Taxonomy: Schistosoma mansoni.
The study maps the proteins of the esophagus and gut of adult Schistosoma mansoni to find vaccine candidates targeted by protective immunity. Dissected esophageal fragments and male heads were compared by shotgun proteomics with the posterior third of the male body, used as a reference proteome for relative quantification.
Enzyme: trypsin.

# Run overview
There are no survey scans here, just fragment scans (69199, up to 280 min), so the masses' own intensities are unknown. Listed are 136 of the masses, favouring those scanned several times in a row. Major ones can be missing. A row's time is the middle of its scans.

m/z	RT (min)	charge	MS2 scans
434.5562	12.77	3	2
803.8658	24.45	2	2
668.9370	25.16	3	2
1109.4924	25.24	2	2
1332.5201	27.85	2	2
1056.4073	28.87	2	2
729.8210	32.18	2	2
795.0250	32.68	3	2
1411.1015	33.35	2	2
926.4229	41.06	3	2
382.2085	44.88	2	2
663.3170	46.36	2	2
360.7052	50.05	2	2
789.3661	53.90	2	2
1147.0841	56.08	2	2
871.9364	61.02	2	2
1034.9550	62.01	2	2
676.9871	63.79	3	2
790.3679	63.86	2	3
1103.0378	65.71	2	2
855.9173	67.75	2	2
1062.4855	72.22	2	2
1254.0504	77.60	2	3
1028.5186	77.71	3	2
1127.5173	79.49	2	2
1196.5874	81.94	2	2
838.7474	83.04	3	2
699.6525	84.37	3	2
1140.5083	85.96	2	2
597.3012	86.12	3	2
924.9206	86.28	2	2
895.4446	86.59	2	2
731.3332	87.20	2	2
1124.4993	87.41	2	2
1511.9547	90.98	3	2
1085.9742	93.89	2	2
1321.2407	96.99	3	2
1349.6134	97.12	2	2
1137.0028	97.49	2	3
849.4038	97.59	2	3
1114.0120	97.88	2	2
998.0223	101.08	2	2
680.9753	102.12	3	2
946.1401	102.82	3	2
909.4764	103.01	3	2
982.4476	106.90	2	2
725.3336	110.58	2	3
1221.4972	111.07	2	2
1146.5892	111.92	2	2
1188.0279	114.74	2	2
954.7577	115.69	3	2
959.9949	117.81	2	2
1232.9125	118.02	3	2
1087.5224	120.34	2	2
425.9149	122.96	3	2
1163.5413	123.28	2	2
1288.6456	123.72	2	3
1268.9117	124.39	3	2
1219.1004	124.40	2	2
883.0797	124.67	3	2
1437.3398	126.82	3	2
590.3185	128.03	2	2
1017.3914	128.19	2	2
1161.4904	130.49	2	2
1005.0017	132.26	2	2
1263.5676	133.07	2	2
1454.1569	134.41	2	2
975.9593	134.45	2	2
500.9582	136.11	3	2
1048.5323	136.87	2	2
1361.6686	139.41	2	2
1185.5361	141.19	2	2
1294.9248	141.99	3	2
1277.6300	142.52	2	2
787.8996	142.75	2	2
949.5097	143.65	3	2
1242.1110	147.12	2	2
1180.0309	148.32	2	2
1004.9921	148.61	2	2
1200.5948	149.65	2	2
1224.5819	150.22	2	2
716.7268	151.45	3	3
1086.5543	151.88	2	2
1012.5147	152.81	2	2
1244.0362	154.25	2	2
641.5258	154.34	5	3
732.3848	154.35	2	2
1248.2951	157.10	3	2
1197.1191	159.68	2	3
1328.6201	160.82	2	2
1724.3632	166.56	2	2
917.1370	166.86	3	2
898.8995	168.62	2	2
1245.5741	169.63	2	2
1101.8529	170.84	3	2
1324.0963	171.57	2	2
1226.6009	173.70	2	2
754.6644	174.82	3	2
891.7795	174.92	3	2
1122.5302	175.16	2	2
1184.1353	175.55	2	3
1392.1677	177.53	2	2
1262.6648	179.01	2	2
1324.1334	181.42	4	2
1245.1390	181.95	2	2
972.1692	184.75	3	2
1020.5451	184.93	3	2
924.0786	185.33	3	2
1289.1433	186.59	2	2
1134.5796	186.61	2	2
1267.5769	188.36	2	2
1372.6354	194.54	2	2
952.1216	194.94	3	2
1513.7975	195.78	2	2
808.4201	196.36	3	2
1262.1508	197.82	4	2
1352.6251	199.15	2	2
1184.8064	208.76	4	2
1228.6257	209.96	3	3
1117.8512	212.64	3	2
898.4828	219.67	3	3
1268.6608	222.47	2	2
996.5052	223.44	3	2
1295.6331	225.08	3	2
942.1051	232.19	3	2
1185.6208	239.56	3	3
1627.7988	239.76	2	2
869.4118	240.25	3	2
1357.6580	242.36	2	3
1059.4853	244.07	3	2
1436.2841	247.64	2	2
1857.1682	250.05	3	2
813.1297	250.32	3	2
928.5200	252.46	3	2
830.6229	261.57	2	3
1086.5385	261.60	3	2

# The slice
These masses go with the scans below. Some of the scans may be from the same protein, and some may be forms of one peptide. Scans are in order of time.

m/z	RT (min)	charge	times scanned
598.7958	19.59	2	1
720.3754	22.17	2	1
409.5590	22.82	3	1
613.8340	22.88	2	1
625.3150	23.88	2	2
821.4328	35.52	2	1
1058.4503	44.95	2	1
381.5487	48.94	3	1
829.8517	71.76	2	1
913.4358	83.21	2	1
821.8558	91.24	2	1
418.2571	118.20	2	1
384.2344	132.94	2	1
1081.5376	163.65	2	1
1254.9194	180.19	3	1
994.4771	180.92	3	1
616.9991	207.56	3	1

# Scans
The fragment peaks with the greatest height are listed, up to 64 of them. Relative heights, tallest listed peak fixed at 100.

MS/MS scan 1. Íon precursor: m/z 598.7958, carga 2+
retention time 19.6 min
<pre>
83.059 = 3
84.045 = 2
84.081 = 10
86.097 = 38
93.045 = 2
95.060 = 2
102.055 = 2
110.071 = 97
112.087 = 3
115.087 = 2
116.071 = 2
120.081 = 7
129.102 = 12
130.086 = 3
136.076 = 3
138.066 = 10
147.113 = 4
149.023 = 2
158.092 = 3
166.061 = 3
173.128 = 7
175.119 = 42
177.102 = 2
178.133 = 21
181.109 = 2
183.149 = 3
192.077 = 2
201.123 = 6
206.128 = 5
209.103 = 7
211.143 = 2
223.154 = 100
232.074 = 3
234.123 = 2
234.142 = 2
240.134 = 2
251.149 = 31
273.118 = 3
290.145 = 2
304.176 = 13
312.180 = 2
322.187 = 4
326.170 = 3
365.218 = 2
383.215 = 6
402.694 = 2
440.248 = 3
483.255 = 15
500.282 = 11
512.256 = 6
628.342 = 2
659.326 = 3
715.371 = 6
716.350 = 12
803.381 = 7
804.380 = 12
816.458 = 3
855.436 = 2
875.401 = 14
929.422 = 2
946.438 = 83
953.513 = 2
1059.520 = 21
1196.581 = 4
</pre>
Assigned peaks: {"223.154": "a2", "110.071": "immonium H", "946.438": "y8", "175.119": "y1", "86.097": "immonium L/I", "251.149": "b2", "1059.520": "y9", "483.255": "y4-NH3", "875.401": "y7", "304.176": "b3-H2O", "500.282": "y4", "715.371": "y6", "1196.581": "precursor", "322.187": "b3", "158.092": "y1-NH3", "232.074": "int(AC(+57.02))", "112.087": "immonium R-NH3", "326.170": "int(PLD)", "273.118": "y2-NH3", "183.149": "int(PL-CO)", "84.045": "immonium Q-NH3", "211.143": "int(PL)", "290.145": "y2", "628.342": "y5"}
Call: HIAC(+57.02)SQPLDR
Estimated confidence: high, 99%
Protein: Putative kunitz-type protease inhibitor (A0A3Q0KFV5)

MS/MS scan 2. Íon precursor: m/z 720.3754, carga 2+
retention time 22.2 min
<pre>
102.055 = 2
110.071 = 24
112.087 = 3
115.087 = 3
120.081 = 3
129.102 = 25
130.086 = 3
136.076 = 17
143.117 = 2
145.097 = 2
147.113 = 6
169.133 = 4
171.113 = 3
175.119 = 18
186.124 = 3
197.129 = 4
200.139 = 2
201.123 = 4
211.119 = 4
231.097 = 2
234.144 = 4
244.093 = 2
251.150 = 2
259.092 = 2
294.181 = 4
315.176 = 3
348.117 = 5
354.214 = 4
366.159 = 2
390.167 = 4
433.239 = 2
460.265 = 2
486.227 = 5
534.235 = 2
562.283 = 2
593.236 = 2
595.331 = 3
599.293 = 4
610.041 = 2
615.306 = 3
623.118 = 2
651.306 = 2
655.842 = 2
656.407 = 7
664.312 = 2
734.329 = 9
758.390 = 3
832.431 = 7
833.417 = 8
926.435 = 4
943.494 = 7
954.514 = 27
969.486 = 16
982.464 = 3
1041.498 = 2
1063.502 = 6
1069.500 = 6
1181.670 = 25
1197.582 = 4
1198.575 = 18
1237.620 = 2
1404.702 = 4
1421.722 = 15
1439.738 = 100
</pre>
Assigned peaks: {"1439.738": "precursor", "954.514": "y8", "1181.670": "y10", "110.071": "immonium H", "175.119": "y1", "136.076": "immonium Y", "1069.500": "b9", "486.227": "b4", "354.214": "y3-NH3", "112.087": "immonium R-NH3", "758.390": "y6", "595.331": "y5", "982.464": "b8", "259.092": "b2", "655.842": "y11 2+", "102.055": "a1", "231.097": "a2"}
Call: EEARPVYHSPVR
Estimated confidence: high, 99%
Protein: Putative kunitz-type protease inhibitor (A0A3Q0KFV5)

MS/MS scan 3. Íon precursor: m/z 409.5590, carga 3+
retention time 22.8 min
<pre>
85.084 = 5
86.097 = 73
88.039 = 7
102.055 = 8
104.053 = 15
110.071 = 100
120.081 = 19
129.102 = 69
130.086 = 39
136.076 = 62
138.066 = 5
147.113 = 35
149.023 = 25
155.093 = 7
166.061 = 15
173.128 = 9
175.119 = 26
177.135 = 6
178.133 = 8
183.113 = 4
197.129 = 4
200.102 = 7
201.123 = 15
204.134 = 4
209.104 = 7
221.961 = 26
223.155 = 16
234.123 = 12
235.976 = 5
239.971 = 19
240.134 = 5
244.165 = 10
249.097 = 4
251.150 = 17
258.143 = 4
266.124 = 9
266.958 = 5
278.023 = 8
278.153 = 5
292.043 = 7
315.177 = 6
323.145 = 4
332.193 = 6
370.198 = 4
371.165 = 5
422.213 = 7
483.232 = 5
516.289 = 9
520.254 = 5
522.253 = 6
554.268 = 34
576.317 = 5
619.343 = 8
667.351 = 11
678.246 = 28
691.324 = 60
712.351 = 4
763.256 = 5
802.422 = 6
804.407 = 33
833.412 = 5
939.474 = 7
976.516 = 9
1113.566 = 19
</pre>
Assigned peaks: {"110.071": "immonium H", "86.097": "immonium L/I", "129.102": "y1-H2O", "136.076": "immonium Y", "130.086": "y1-NH3", "147.113": "y1", "804.407": "b7", "1113.566": "y9", "251.150": "b2", "223.155": "a2", "976.516": "y8", "88.039": "immonium D", "483.232": "int(NRPD)", "323.145": "int(HAN)"}
Call: LHANRPDLYK
Estimated confidence: fairly high, 90%
Protein: Mannose-6-phosphate isomerase (A0A3Q0KIY2)

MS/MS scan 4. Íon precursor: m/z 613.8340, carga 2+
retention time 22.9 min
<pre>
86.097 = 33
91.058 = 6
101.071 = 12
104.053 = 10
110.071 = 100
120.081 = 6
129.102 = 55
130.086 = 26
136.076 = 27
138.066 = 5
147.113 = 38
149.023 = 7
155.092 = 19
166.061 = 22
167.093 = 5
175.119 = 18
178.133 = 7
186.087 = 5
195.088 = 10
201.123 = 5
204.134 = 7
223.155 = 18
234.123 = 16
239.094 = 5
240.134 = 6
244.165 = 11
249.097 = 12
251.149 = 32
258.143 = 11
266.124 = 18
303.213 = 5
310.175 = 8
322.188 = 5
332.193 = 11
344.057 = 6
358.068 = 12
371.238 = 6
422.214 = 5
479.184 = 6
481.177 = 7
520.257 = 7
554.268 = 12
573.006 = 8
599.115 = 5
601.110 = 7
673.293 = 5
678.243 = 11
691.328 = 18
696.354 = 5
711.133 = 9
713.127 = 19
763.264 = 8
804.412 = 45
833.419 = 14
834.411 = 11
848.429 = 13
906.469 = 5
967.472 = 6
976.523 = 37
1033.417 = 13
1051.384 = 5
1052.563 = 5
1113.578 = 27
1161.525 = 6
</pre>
Same neutral mass as scan 3, at another charge and at about the same time. Shared peaks include that scan's b2, b7, y1, y8 and y9.
Assigned peaks: {"110.071": "immonium H", "129.102": "y1-H2O", "804.412": "b7", "147.113": "y1", "976.523": "y8", "86.097": "immonium L/I", "251.149": "b2", "136.076": "immonium Y", "1113.578": "y9", "130.086": "y1-NH3", "223.155": "a2", "310.175": "y2", "186.087": "int(AN)", "322.188": "b3"}
Call: LHANRPDLYK
Estimated confidence: high, 99%
Protein: Mannose-6-phosphate isomerase (A0A3Q0KIY2)

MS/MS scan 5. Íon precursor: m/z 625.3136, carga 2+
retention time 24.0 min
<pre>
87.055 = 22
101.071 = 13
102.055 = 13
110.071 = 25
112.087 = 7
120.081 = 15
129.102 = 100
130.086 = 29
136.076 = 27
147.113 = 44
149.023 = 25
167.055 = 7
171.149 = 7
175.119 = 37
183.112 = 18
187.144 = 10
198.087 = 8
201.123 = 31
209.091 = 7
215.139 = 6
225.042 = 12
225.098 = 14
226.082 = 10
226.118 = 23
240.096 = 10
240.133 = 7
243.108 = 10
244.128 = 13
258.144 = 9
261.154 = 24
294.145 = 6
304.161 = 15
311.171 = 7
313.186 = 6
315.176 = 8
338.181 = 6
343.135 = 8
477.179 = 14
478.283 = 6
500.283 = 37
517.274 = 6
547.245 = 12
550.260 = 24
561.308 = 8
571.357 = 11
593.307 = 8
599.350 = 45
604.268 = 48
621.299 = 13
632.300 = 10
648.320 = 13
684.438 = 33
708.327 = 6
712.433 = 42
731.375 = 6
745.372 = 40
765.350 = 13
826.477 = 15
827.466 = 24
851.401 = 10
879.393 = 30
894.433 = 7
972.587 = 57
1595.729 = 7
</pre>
Assigned peaks: {"129.102": "y1-H2O", "147.113": "y1", "130.086": "y1-NH3", "136.076": "immonium Y", "87.055": "immonium N", "225.098": "b2-H2O", "101.071": "a1", "226.082": "b2-NH3", "632.300": "y5", "243.108": "b2", "258.144": "y2-NH3", "894.433": "y7", "517.274": "y4", "338.181": "b3-H2O", "731.375": "y6"}
Call: QNIYVDNQQK
Estimated confidence: high, 99%
Protein: Putative kunitz-type protease inhibitor (A0A3Q0KFV5)

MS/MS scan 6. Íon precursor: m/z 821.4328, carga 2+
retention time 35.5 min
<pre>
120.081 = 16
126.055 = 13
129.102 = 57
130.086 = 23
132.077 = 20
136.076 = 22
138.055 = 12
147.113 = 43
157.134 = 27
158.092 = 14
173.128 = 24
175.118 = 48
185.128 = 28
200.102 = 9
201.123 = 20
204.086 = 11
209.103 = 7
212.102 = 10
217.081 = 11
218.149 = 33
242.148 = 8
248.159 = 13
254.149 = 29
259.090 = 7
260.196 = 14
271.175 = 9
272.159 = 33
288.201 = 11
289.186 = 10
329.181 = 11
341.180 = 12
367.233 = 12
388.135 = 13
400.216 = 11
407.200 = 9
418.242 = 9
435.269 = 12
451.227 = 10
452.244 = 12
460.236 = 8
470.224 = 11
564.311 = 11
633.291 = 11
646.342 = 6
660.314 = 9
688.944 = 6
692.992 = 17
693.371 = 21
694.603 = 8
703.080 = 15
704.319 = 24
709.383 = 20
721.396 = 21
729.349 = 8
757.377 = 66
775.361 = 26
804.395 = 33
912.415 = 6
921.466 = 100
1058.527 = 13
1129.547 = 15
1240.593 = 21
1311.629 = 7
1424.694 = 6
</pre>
Assigned peaks: {"921.466": "y8", "129.102": "y1-H2O", "147.113": "y1", "272.159": "b3", "218.149": "y2", "254.149": "b3-H2O", "185.128": "b2", "157.134": "a2", "704.319": "int(PDKEYA)", "130.086": "y1-NH3", "136.076": "immonium Y", "721.396": "b7", "1240.593": "y11-NH3", "709.383": "y6", "201.123": "y2-NH3", "1129.547": "y10", "1058.527": "y9", "341.180": "int(PDK)", "452.244": "y4", "367.233": "b4-H2O", "329.181": "int(SIQ)", "400.216": "int(SIQA)", "470.224": "int(PDKE)", "289.186": "y3", "271.175": "y3-H2O", "200.102": "int(QA)", "242.148": "int(IQ)", "209.103": "int(AH)", "1424.694": "b13"}
Call: ALSIQAHPDKEYAAK
Estimated confidence: high, 99%
Protein: Mannose-6-phosphate isomerase (A0A3Q0KIY2)

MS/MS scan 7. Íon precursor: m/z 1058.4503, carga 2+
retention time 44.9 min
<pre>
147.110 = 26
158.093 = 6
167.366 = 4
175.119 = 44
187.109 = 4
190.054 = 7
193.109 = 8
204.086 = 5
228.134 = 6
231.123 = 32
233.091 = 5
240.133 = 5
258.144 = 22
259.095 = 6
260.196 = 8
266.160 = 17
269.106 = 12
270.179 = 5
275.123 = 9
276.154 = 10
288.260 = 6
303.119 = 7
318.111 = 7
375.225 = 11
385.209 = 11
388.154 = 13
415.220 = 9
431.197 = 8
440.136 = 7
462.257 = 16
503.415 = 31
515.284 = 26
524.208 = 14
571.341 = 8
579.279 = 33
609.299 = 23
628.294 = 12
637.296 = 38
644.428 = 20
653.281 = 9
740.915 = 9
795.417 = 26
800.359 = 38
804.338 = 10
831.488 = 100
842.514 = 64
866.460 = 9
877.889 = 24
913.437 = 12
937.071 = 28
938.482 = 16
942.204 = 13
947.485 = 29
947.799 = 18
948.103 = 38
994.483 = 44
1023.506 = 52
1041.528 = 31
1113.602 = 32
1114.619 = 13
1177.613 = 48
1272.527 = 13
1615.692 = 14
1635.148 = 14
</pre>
Assigned peaks: no ion series assigned
Call: no peptide assigned

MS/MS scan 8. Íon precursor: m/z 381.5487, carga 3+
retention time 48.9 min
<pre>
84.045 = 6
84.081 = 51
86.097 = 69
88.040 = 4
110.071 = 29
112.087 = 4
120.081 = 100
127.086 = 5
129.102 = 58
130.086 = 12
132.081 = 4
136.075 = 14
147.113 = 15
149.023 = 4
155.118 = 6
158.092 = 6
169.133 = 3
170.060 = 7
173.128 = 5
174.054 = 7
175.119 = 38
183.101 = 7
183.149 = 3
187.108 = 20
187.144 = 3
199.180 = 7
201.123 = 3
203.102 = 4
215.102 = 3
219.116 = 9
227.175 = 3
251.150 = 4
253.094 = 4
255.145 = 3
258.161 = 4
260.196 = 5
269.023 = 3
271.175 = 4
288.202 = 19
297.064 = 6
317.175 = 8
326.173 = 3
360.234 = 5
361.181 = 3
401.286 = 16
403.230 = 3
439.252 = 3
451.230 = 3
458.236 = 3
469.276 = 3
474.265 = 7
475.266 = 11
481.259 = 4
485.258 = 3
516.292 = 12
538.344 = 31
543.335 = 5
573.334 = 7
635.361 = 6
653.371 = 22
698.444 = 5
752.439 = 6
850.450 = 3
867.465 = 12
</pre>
Assigned peaks: {"120.081": "immonium F", "86.097": "immonium L/I", "84.081": "immonium K-NH3", "175.119": "y1", "538.344": "y4", "110.071": "immonium H", "653.371": "y5", "187.108": "int(DV-CO)", "288.202": "y2", "401.286": "y3", "867.465": "y7", "199.180": "int(LL-CO)", "752.439": "y6", "158.092": "y1-NH3", "635.361": "y5-H2O", "253.094": "int(DH)", "258.161": "b2-H2O", "88.040": "immonium D", "271.175": "y2-NH3", "251.150": "int(HL)", "112.087": "immonium R-NH3", "227.175": "int(LL)", "215.102": "int(DV)"}
Call: FKDVDHLLR
Estimated confidence: high, 99%
Protein: Mannose-6-phosphate isomerase (A0A3Q0KIY2)

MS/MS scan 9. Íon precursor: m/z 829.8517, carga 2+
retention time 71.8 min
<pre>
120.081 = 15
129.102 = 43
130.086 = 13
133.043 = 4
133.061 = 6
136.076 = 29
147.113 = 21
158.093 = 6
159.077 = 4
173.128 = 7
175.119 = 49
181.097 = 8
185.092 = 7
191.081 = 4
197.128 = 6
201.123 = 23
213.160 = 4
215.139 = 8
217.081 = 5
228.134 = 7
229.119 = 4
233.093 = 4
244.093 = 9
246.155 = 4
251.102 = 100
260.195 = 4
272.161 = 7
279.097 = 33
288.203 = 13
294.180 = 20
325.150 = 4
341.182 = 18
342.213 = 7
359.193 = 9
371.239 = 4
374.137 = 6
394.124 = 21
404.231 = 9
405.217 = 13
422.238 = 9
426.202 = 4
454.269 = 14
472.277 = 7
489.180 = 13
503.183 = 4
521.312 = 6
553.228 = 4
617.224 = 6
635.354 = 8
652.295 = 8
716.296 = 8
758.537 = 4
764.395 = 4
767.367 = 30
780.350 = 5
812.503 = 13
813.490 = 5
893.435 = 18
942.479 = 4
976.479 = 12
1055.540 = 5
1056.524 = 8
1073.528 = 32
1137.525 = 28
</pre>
Assigned peaks: {"251.102": "a2", "129.102": "y1-H2O", "279.097": "b2", "1073.528": "y9-CH4SO", "136.076": "immonium Y", "1137.525": "y9", "147.113": "y1", "394.124": "b3", "294.180": "y2", "893.435": "y7", "120.081": "immonium F", "130.086": "y1-NH3", "405.217": "y3-NH3", "422.238": "y3", "244.093": "int(DQ)", "404.231": "y3-H2O", "635.354": "y5", "716.296": "int(PM(+15.99)EENV)", "228.134": "int(VQ)", "374.137": "int(PM(+15.99)E)", "521.312": "y4", "617.224": "int(PM(+15.99)EEN)", "764.395": "y6", "503.183": "int(PM(+15.99)EE)"}
Call: DYDQPM(+15.99)EENVQFK
Estimated confidence: high, 99%
Protein: Putative kunitz-type protease inhibitor (A0A3Q0KFV5)

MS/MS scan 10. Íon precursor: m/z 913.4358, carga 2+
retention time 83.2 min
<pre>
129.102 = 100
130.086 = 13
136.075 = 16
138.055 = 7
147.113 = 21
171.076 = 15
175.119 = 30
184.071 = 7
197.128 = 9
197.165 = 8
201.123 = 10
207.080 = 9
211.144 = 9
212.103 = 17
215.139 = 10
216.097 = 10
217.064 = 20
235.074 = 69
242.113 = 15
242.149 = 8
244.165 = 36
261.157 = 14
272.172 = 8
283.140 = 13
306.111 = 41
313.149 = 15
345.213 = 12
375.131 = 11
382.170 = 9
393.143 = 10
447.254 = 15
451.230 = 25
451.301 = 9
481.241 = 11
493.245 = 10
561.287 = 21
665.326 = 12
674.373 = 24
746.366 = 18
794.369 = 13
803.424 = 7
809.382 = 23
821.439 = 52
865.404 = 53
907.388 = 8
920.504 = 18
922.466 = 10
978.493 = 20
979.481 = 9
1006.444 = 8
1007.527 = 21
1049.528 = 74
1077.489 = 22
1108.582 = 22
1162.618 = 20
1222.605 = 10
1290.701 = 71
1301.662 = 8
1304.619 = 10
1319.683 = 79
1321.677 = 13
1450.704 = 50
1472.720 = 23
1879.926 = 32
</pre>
Assigned peaks: {"129.102": "y1-H2O", "1319.683": "y12", "235.074": "b2", "821.439": "y7", "306.111": "b3", "244.165": "y2", "674.373": "y6", "1108.582": "y10", "561.287": "y5", "147.113": "y1", "217.064": "b2-H2O", "920.504": "y8", "171.076": "b2-CH4SO", "242.113": "b3-CH4SO", "313.149": "int(PNT)", "130.086": "y1-NH3", "345.213": "y3", "375.131": "b4-H2O", "393.143": "b4", "207.080": "a2", "1301.662": "y12-H2O", "803.424": "y7-H2O"}
Call: M(+15.99)SASNPNTSVFLTDTPK
Estimated confidence: high, 99%
Protein: Tryptophan--tRNA ligase, cytoplasmic (G4VC69)

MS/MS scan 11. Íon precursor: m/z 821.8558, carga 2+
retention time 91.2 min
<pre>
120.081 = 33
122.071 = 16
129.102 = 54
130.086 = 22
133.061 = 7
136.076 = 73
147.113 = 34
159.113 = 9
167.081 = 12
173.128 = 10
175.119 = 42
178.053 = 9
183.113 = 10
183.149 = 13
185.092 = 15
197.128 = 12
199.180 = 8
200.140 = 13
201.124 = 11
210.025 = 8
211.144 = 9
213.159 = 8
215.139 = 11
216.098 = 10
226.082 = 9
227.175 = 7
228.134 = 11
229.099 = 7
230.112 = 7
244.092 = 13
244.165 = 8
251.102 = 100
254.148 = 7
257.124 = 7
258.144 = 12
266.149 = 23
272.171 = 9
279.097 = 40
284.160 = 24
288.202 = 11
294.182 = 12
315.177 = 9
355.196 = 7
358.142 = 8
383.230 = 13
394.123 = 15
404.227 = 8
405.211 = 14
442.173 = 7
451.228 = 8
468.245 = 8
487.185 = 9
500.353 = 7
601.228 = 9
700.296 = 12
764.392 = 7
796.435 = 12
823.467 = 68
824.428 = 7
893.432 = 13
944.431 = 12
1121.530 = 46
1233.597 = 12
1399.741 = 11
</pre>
Relative to scan 9, this peptide measures about 15.99 Da lighter. Recurring here: scan 9's b2, b3, y1, y2, y6 and y7. Shifted by that mass: scan 9's y9 to 1121.530.
Assigned peaks: {"251.102": "a2", "136.076": "immonium Y", "129.102": "y1-H2O", "1121.530": "y9", "279.097": "b2", "147.113": "y1", "120.081": "immonium F", "130.086": "y1-NH3", "394.123": "b3", "405.211": "y3-NH3", "893.432": "y7", "294.182": "y2", "700.296": "int(PMEENV)", "487.185": "int(PMEE)", "601.228": "b5-H2O", "404.227": "y3-H2O", "358.142": "int(PME)", "764.392": "y6"}
Call: DYDQPMEENVQFK
Estimated confidence: high, 99%
Protein: Putative kunitz-type protease inhibitor (A0A3Q0KFV5)

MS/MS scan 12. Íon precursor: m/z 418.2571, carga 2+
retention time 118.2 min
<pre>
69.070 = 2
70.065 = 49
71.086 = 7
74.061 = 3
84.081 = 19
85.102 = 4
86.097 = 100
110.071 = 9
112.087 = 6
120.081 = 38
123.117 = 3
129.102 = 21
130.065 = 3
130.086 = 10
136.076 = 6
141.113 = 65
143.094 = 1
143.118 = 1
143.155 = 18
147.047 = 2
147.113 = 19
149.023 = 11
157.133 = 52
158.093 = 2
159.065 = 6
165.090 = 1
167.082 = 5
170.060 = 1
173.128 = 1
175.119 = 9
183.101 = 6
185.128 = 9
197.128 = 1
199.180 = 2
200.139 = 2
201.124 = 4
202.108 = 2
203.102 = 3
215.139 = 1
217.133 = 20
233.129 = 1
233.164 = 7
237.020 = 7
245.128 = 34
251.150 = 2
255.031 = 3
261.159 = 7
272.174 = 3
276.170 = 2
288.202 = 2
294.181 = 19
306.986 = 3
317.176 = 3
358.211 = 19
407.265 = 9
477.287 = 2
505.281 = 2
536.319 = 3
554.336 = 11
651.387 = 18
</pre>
Assigned peaks: {"86.097": "immonium L/I", "157.133": "a2", "70.065": "immonium P", "120.081": "immonium F", "245.128": "int(PF)", "129.102": "y1-H2O", "217.133": "int(PF-CO)", "147.113": "y1", "294.181": "y2", "84.081": "immonium K-NH3", "358.211": "int(LPF)", "651.387": "y5", "554.336": "y4", "130.086": "y1-NH3", "407.265": "y3", "185.128": "b2", "261.159": "int(FL)", "233.164": "int(FL-CO)", "536.319": "y4-H2O", "276.170": "y2-H2O", "505.281": "int(PFLF)"}
Call: ALPFLFK
Estimated confidence: high, 99%
Protein: Mannose-6-phosphate isomerase (A0A3Q0KIY2)

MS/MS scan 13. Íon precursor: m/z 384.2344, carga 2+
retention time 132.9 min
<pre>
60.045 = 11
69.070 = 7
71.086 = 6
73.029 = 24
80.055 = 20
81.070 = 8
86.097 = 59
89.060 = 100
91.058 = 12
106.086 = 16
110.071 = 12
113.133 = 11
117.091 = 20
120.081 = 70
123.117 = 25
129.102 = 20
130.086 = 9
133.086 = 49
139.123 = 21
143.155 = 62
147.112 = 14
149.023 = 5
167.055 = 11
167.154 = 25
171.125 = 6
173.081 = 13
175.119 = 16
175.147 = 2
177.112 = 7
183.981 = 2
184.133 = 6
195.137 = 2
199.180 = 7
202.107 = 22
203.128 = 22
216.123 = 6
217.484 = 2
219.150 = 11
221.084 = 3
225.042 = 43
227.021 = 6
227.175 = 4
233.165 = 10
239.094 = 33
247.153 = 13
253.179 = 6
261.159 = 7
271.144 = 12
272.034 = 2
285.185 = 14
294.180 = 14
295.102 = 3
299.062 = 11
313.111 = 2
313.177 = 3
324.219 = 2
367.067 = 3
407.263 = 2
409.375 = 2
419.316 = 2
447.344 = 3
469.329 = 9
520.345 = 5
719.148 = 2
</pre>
Assigned peaks: no ion series assigned
Call: not identified

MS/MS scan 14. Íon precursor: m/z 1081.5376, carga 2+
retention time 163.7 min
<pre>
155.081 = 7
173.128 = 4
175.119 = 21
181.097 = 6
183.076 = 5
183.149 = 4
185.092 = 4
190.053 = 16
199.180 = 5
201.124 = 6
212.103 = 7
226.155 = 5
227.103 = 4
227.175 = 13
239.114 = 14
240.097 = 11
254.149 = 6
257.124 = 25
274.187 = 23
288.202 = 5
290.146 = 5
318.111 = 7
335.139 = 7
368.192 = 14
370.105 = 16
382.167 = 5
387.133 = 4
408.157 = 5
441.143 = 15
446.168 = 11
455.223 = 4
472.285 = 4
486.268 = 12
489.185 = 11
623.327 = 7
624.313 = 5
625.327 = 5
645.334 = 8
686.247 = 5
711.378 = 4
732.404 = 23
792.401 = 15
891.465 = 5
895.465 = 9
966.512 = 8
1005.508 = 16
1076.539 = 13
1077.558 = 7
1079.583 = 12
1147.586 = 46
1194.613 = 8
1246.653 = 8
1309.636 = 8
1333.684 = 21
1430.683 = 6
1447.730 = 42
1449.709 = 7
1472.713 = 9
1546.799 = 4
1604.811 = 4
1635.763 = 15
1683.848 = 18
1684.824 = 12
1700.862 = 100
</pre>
Assigned peaks: {"1447.730": "b13", "175.119": "y1", "792.401": "b8-H2O", "966.512": "b9", "1430.683": "b13-NH3", "290.146": "y2"}
Call: QIATNGQPRHIAC(+57.02)SQPLDR
Estimated confidence: low, 50%
Protein: Putative kunitz-type protease inhibitor (A0A3Q0KFV5), if the peptide is right

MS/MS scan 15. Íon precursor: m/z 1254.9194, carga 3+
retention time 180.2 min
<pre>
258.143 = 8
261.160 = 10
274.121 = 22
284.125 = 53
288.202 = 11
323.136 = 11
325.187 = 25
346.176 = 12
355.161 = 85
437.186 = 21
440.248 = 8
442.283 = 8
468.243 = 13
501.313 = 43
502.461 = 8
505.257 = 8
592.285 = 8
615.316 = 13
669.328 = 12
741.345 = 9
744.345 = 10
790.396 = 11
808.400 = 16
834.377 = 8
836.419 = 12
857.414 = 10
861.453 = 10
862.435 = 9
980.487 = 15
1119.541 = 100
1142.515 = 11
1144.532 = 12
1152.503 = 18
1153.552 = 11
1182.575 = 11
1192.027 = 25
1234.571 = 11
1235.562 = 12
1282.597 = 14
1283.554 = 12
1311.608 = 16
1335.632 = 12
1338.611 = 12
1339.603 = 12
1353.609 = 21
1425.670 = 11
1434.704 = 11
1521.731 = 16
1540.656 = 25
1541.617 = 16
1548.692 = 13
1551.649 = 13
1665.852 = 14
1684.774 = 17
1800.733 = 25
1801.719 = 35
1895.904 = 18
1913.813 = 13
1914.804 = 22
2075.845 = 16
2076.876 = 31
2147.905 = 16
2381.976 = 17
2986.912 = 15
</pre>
Assigned peaks: no ion series assigned
Call: none found

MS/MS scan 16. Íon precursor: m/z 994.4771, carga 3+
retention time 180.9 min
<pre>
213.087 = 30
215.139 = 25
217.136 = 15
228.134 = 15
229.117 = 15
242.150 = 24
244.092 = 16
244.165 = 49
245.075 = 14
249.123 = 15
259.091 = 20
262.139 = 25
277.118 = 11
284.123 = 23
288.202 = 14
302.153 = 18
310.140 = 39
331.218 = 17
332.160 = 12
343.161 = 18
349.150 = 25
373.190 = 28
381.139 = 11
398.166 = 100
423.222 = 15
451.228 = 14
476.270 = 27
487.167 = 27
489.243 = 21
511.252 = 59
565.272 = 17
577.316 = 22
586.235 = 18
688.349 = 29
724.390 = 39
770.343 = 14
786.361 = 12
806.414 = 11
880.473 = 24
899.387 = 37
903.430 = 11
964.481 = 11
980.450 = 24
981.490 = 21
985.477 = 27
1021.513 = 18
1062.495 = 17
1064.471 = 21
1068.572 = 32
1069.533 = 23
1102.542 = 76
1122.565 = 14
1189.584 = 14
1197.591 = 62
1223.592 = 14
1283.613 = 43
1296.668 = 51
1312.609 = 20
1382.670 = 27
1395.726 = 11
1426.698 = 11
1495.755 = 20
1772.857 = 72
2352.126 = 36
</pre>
Assigned peaks: {"1102.542": "y10", "985.477": "b9", "262.139": "y2", "980.450": "b18-NH3 2+", "1189.584": "y11"}
Call: KPIEDDTSVMSEIVTFSPPVDDFAVDK
Estimated confidence: low, 60%
Protein: Mannose-6-phosphate isomerase (A0A3Q0KIY2), if the peptide is right

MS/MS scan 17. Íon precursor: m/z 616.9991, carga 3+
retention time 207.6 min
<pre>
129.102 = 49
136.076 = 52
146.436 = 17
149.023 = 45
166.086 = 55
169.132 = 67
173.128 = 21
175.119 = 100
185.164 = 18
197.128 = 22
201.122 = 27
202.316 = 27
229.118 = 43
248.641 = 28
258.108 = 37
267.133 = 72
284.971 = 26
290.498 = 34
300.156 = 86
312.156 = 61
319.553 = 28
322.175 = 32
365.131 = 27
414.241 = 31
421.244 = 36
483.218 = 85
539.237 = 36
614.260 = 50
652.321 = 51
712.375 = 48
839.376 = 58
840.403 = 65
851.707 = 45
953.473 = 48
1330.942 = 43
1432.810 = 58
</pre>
Assigned peaks: {"175.119": "y1", "300.156": "b3", "840.403": "y7", "652.321": "y5", "953.473": "y8", "258.108": "int(ADA)", "539.237": "y4"}
Call: IADAAIDLLLTSIC(+57.02)FGR
Estimated confidence: fairly high, 90%
Protein: Acyl-CoA dehydrogenase (A0A3Q0KKH5)

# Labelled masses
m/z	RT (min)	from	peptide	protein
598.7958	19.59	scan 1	HIAC(+57.02)SQPLDR	Putative kunitz-type protease inhibitor (A0A3Q0KFV5)
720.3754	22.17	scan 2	EEARPVYHSPVR	Putative kunitz-type protease inhibitor (A0A3Q0KFV5)
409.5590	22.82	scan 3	LHANRPDLYK	Mannose-6-phosphate isomerase (A0A3Q0KIY2)
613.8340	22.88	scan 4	LHANRPDLYK	Mannose-6-phosphate isomerase (A0A3Q0KIY2)
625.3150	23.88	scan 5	QNIYVDNQQK	Putative kunitz-type protease inhibitor (A0A3Q0KFV5)
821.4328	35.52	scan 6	ALSIQAHPDKEYAAK	Mannose-6-phosphate isomerase (A0A3Q0KIY2)
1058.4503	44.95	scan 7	unassigned	-
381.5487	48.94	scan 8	FKDVDHLLR	Mannose-6-phosphate isomerase (A0A3Q0KIY2)
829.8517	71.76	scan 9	DYDQPM(+15.99)EENVQFK	Putative kunitz-type protease inhibitor (A0A3Q0KFV5)
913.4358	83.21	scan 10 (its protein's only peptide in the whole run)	M(+15.99)SASNPNTSVFLTDTPK	Tryptophan--tRNA ligase, cytoplasmic (G4VC69) (rests on one peptide)
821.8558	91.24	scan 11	DYDQPMEENVQFK	Putative kunitz-type protease inhibitor (A0A3Q0KFV5)
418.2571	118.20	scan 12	ALPFLFK	Mannose-6-phosphate isomerase (A0A3Q0KIY2)
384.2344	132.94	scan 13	unassigned	-
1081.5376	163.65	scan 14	QIATNGQPRHIAC(+57.02)SQPLDR (only a guess)	Putative kunitz-type protease inhibitor (A0A3Q0KFV5), if the peptide is right
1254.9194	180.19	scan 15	unassigned	-
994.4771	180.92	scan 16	KPIEDDTSVMSEIVTFSPPVDDFAVDK (uncertain)	Mannose-6-phosphate isomerase (A0A3Q0KIY2), if the peptide is right
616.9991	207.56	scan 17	IADAAIDLLLTSIC(+57.02)FGR	Acyl-CoA dehydrogenase (A0A3Q0KKH5)

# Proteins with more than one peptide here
- Scans 1, 2, 5, 9 and 11: 4 peptides of Putative kunitz-type protease inhibitor (A0A3Q0KFV5). These scans cover residues 224-246, 248-259 and 273-282 of its 451 residues. Scan 14 may belong here too.
- Scans 3, 4, 6, 8 and 12: 4 peptides of Mannose-6-phosphate isomerase (A0A3Q0KIY2). These scans cover residues 83-89, 96-120 and 299-307 of its 477 residues. Scan 16 may belong here too.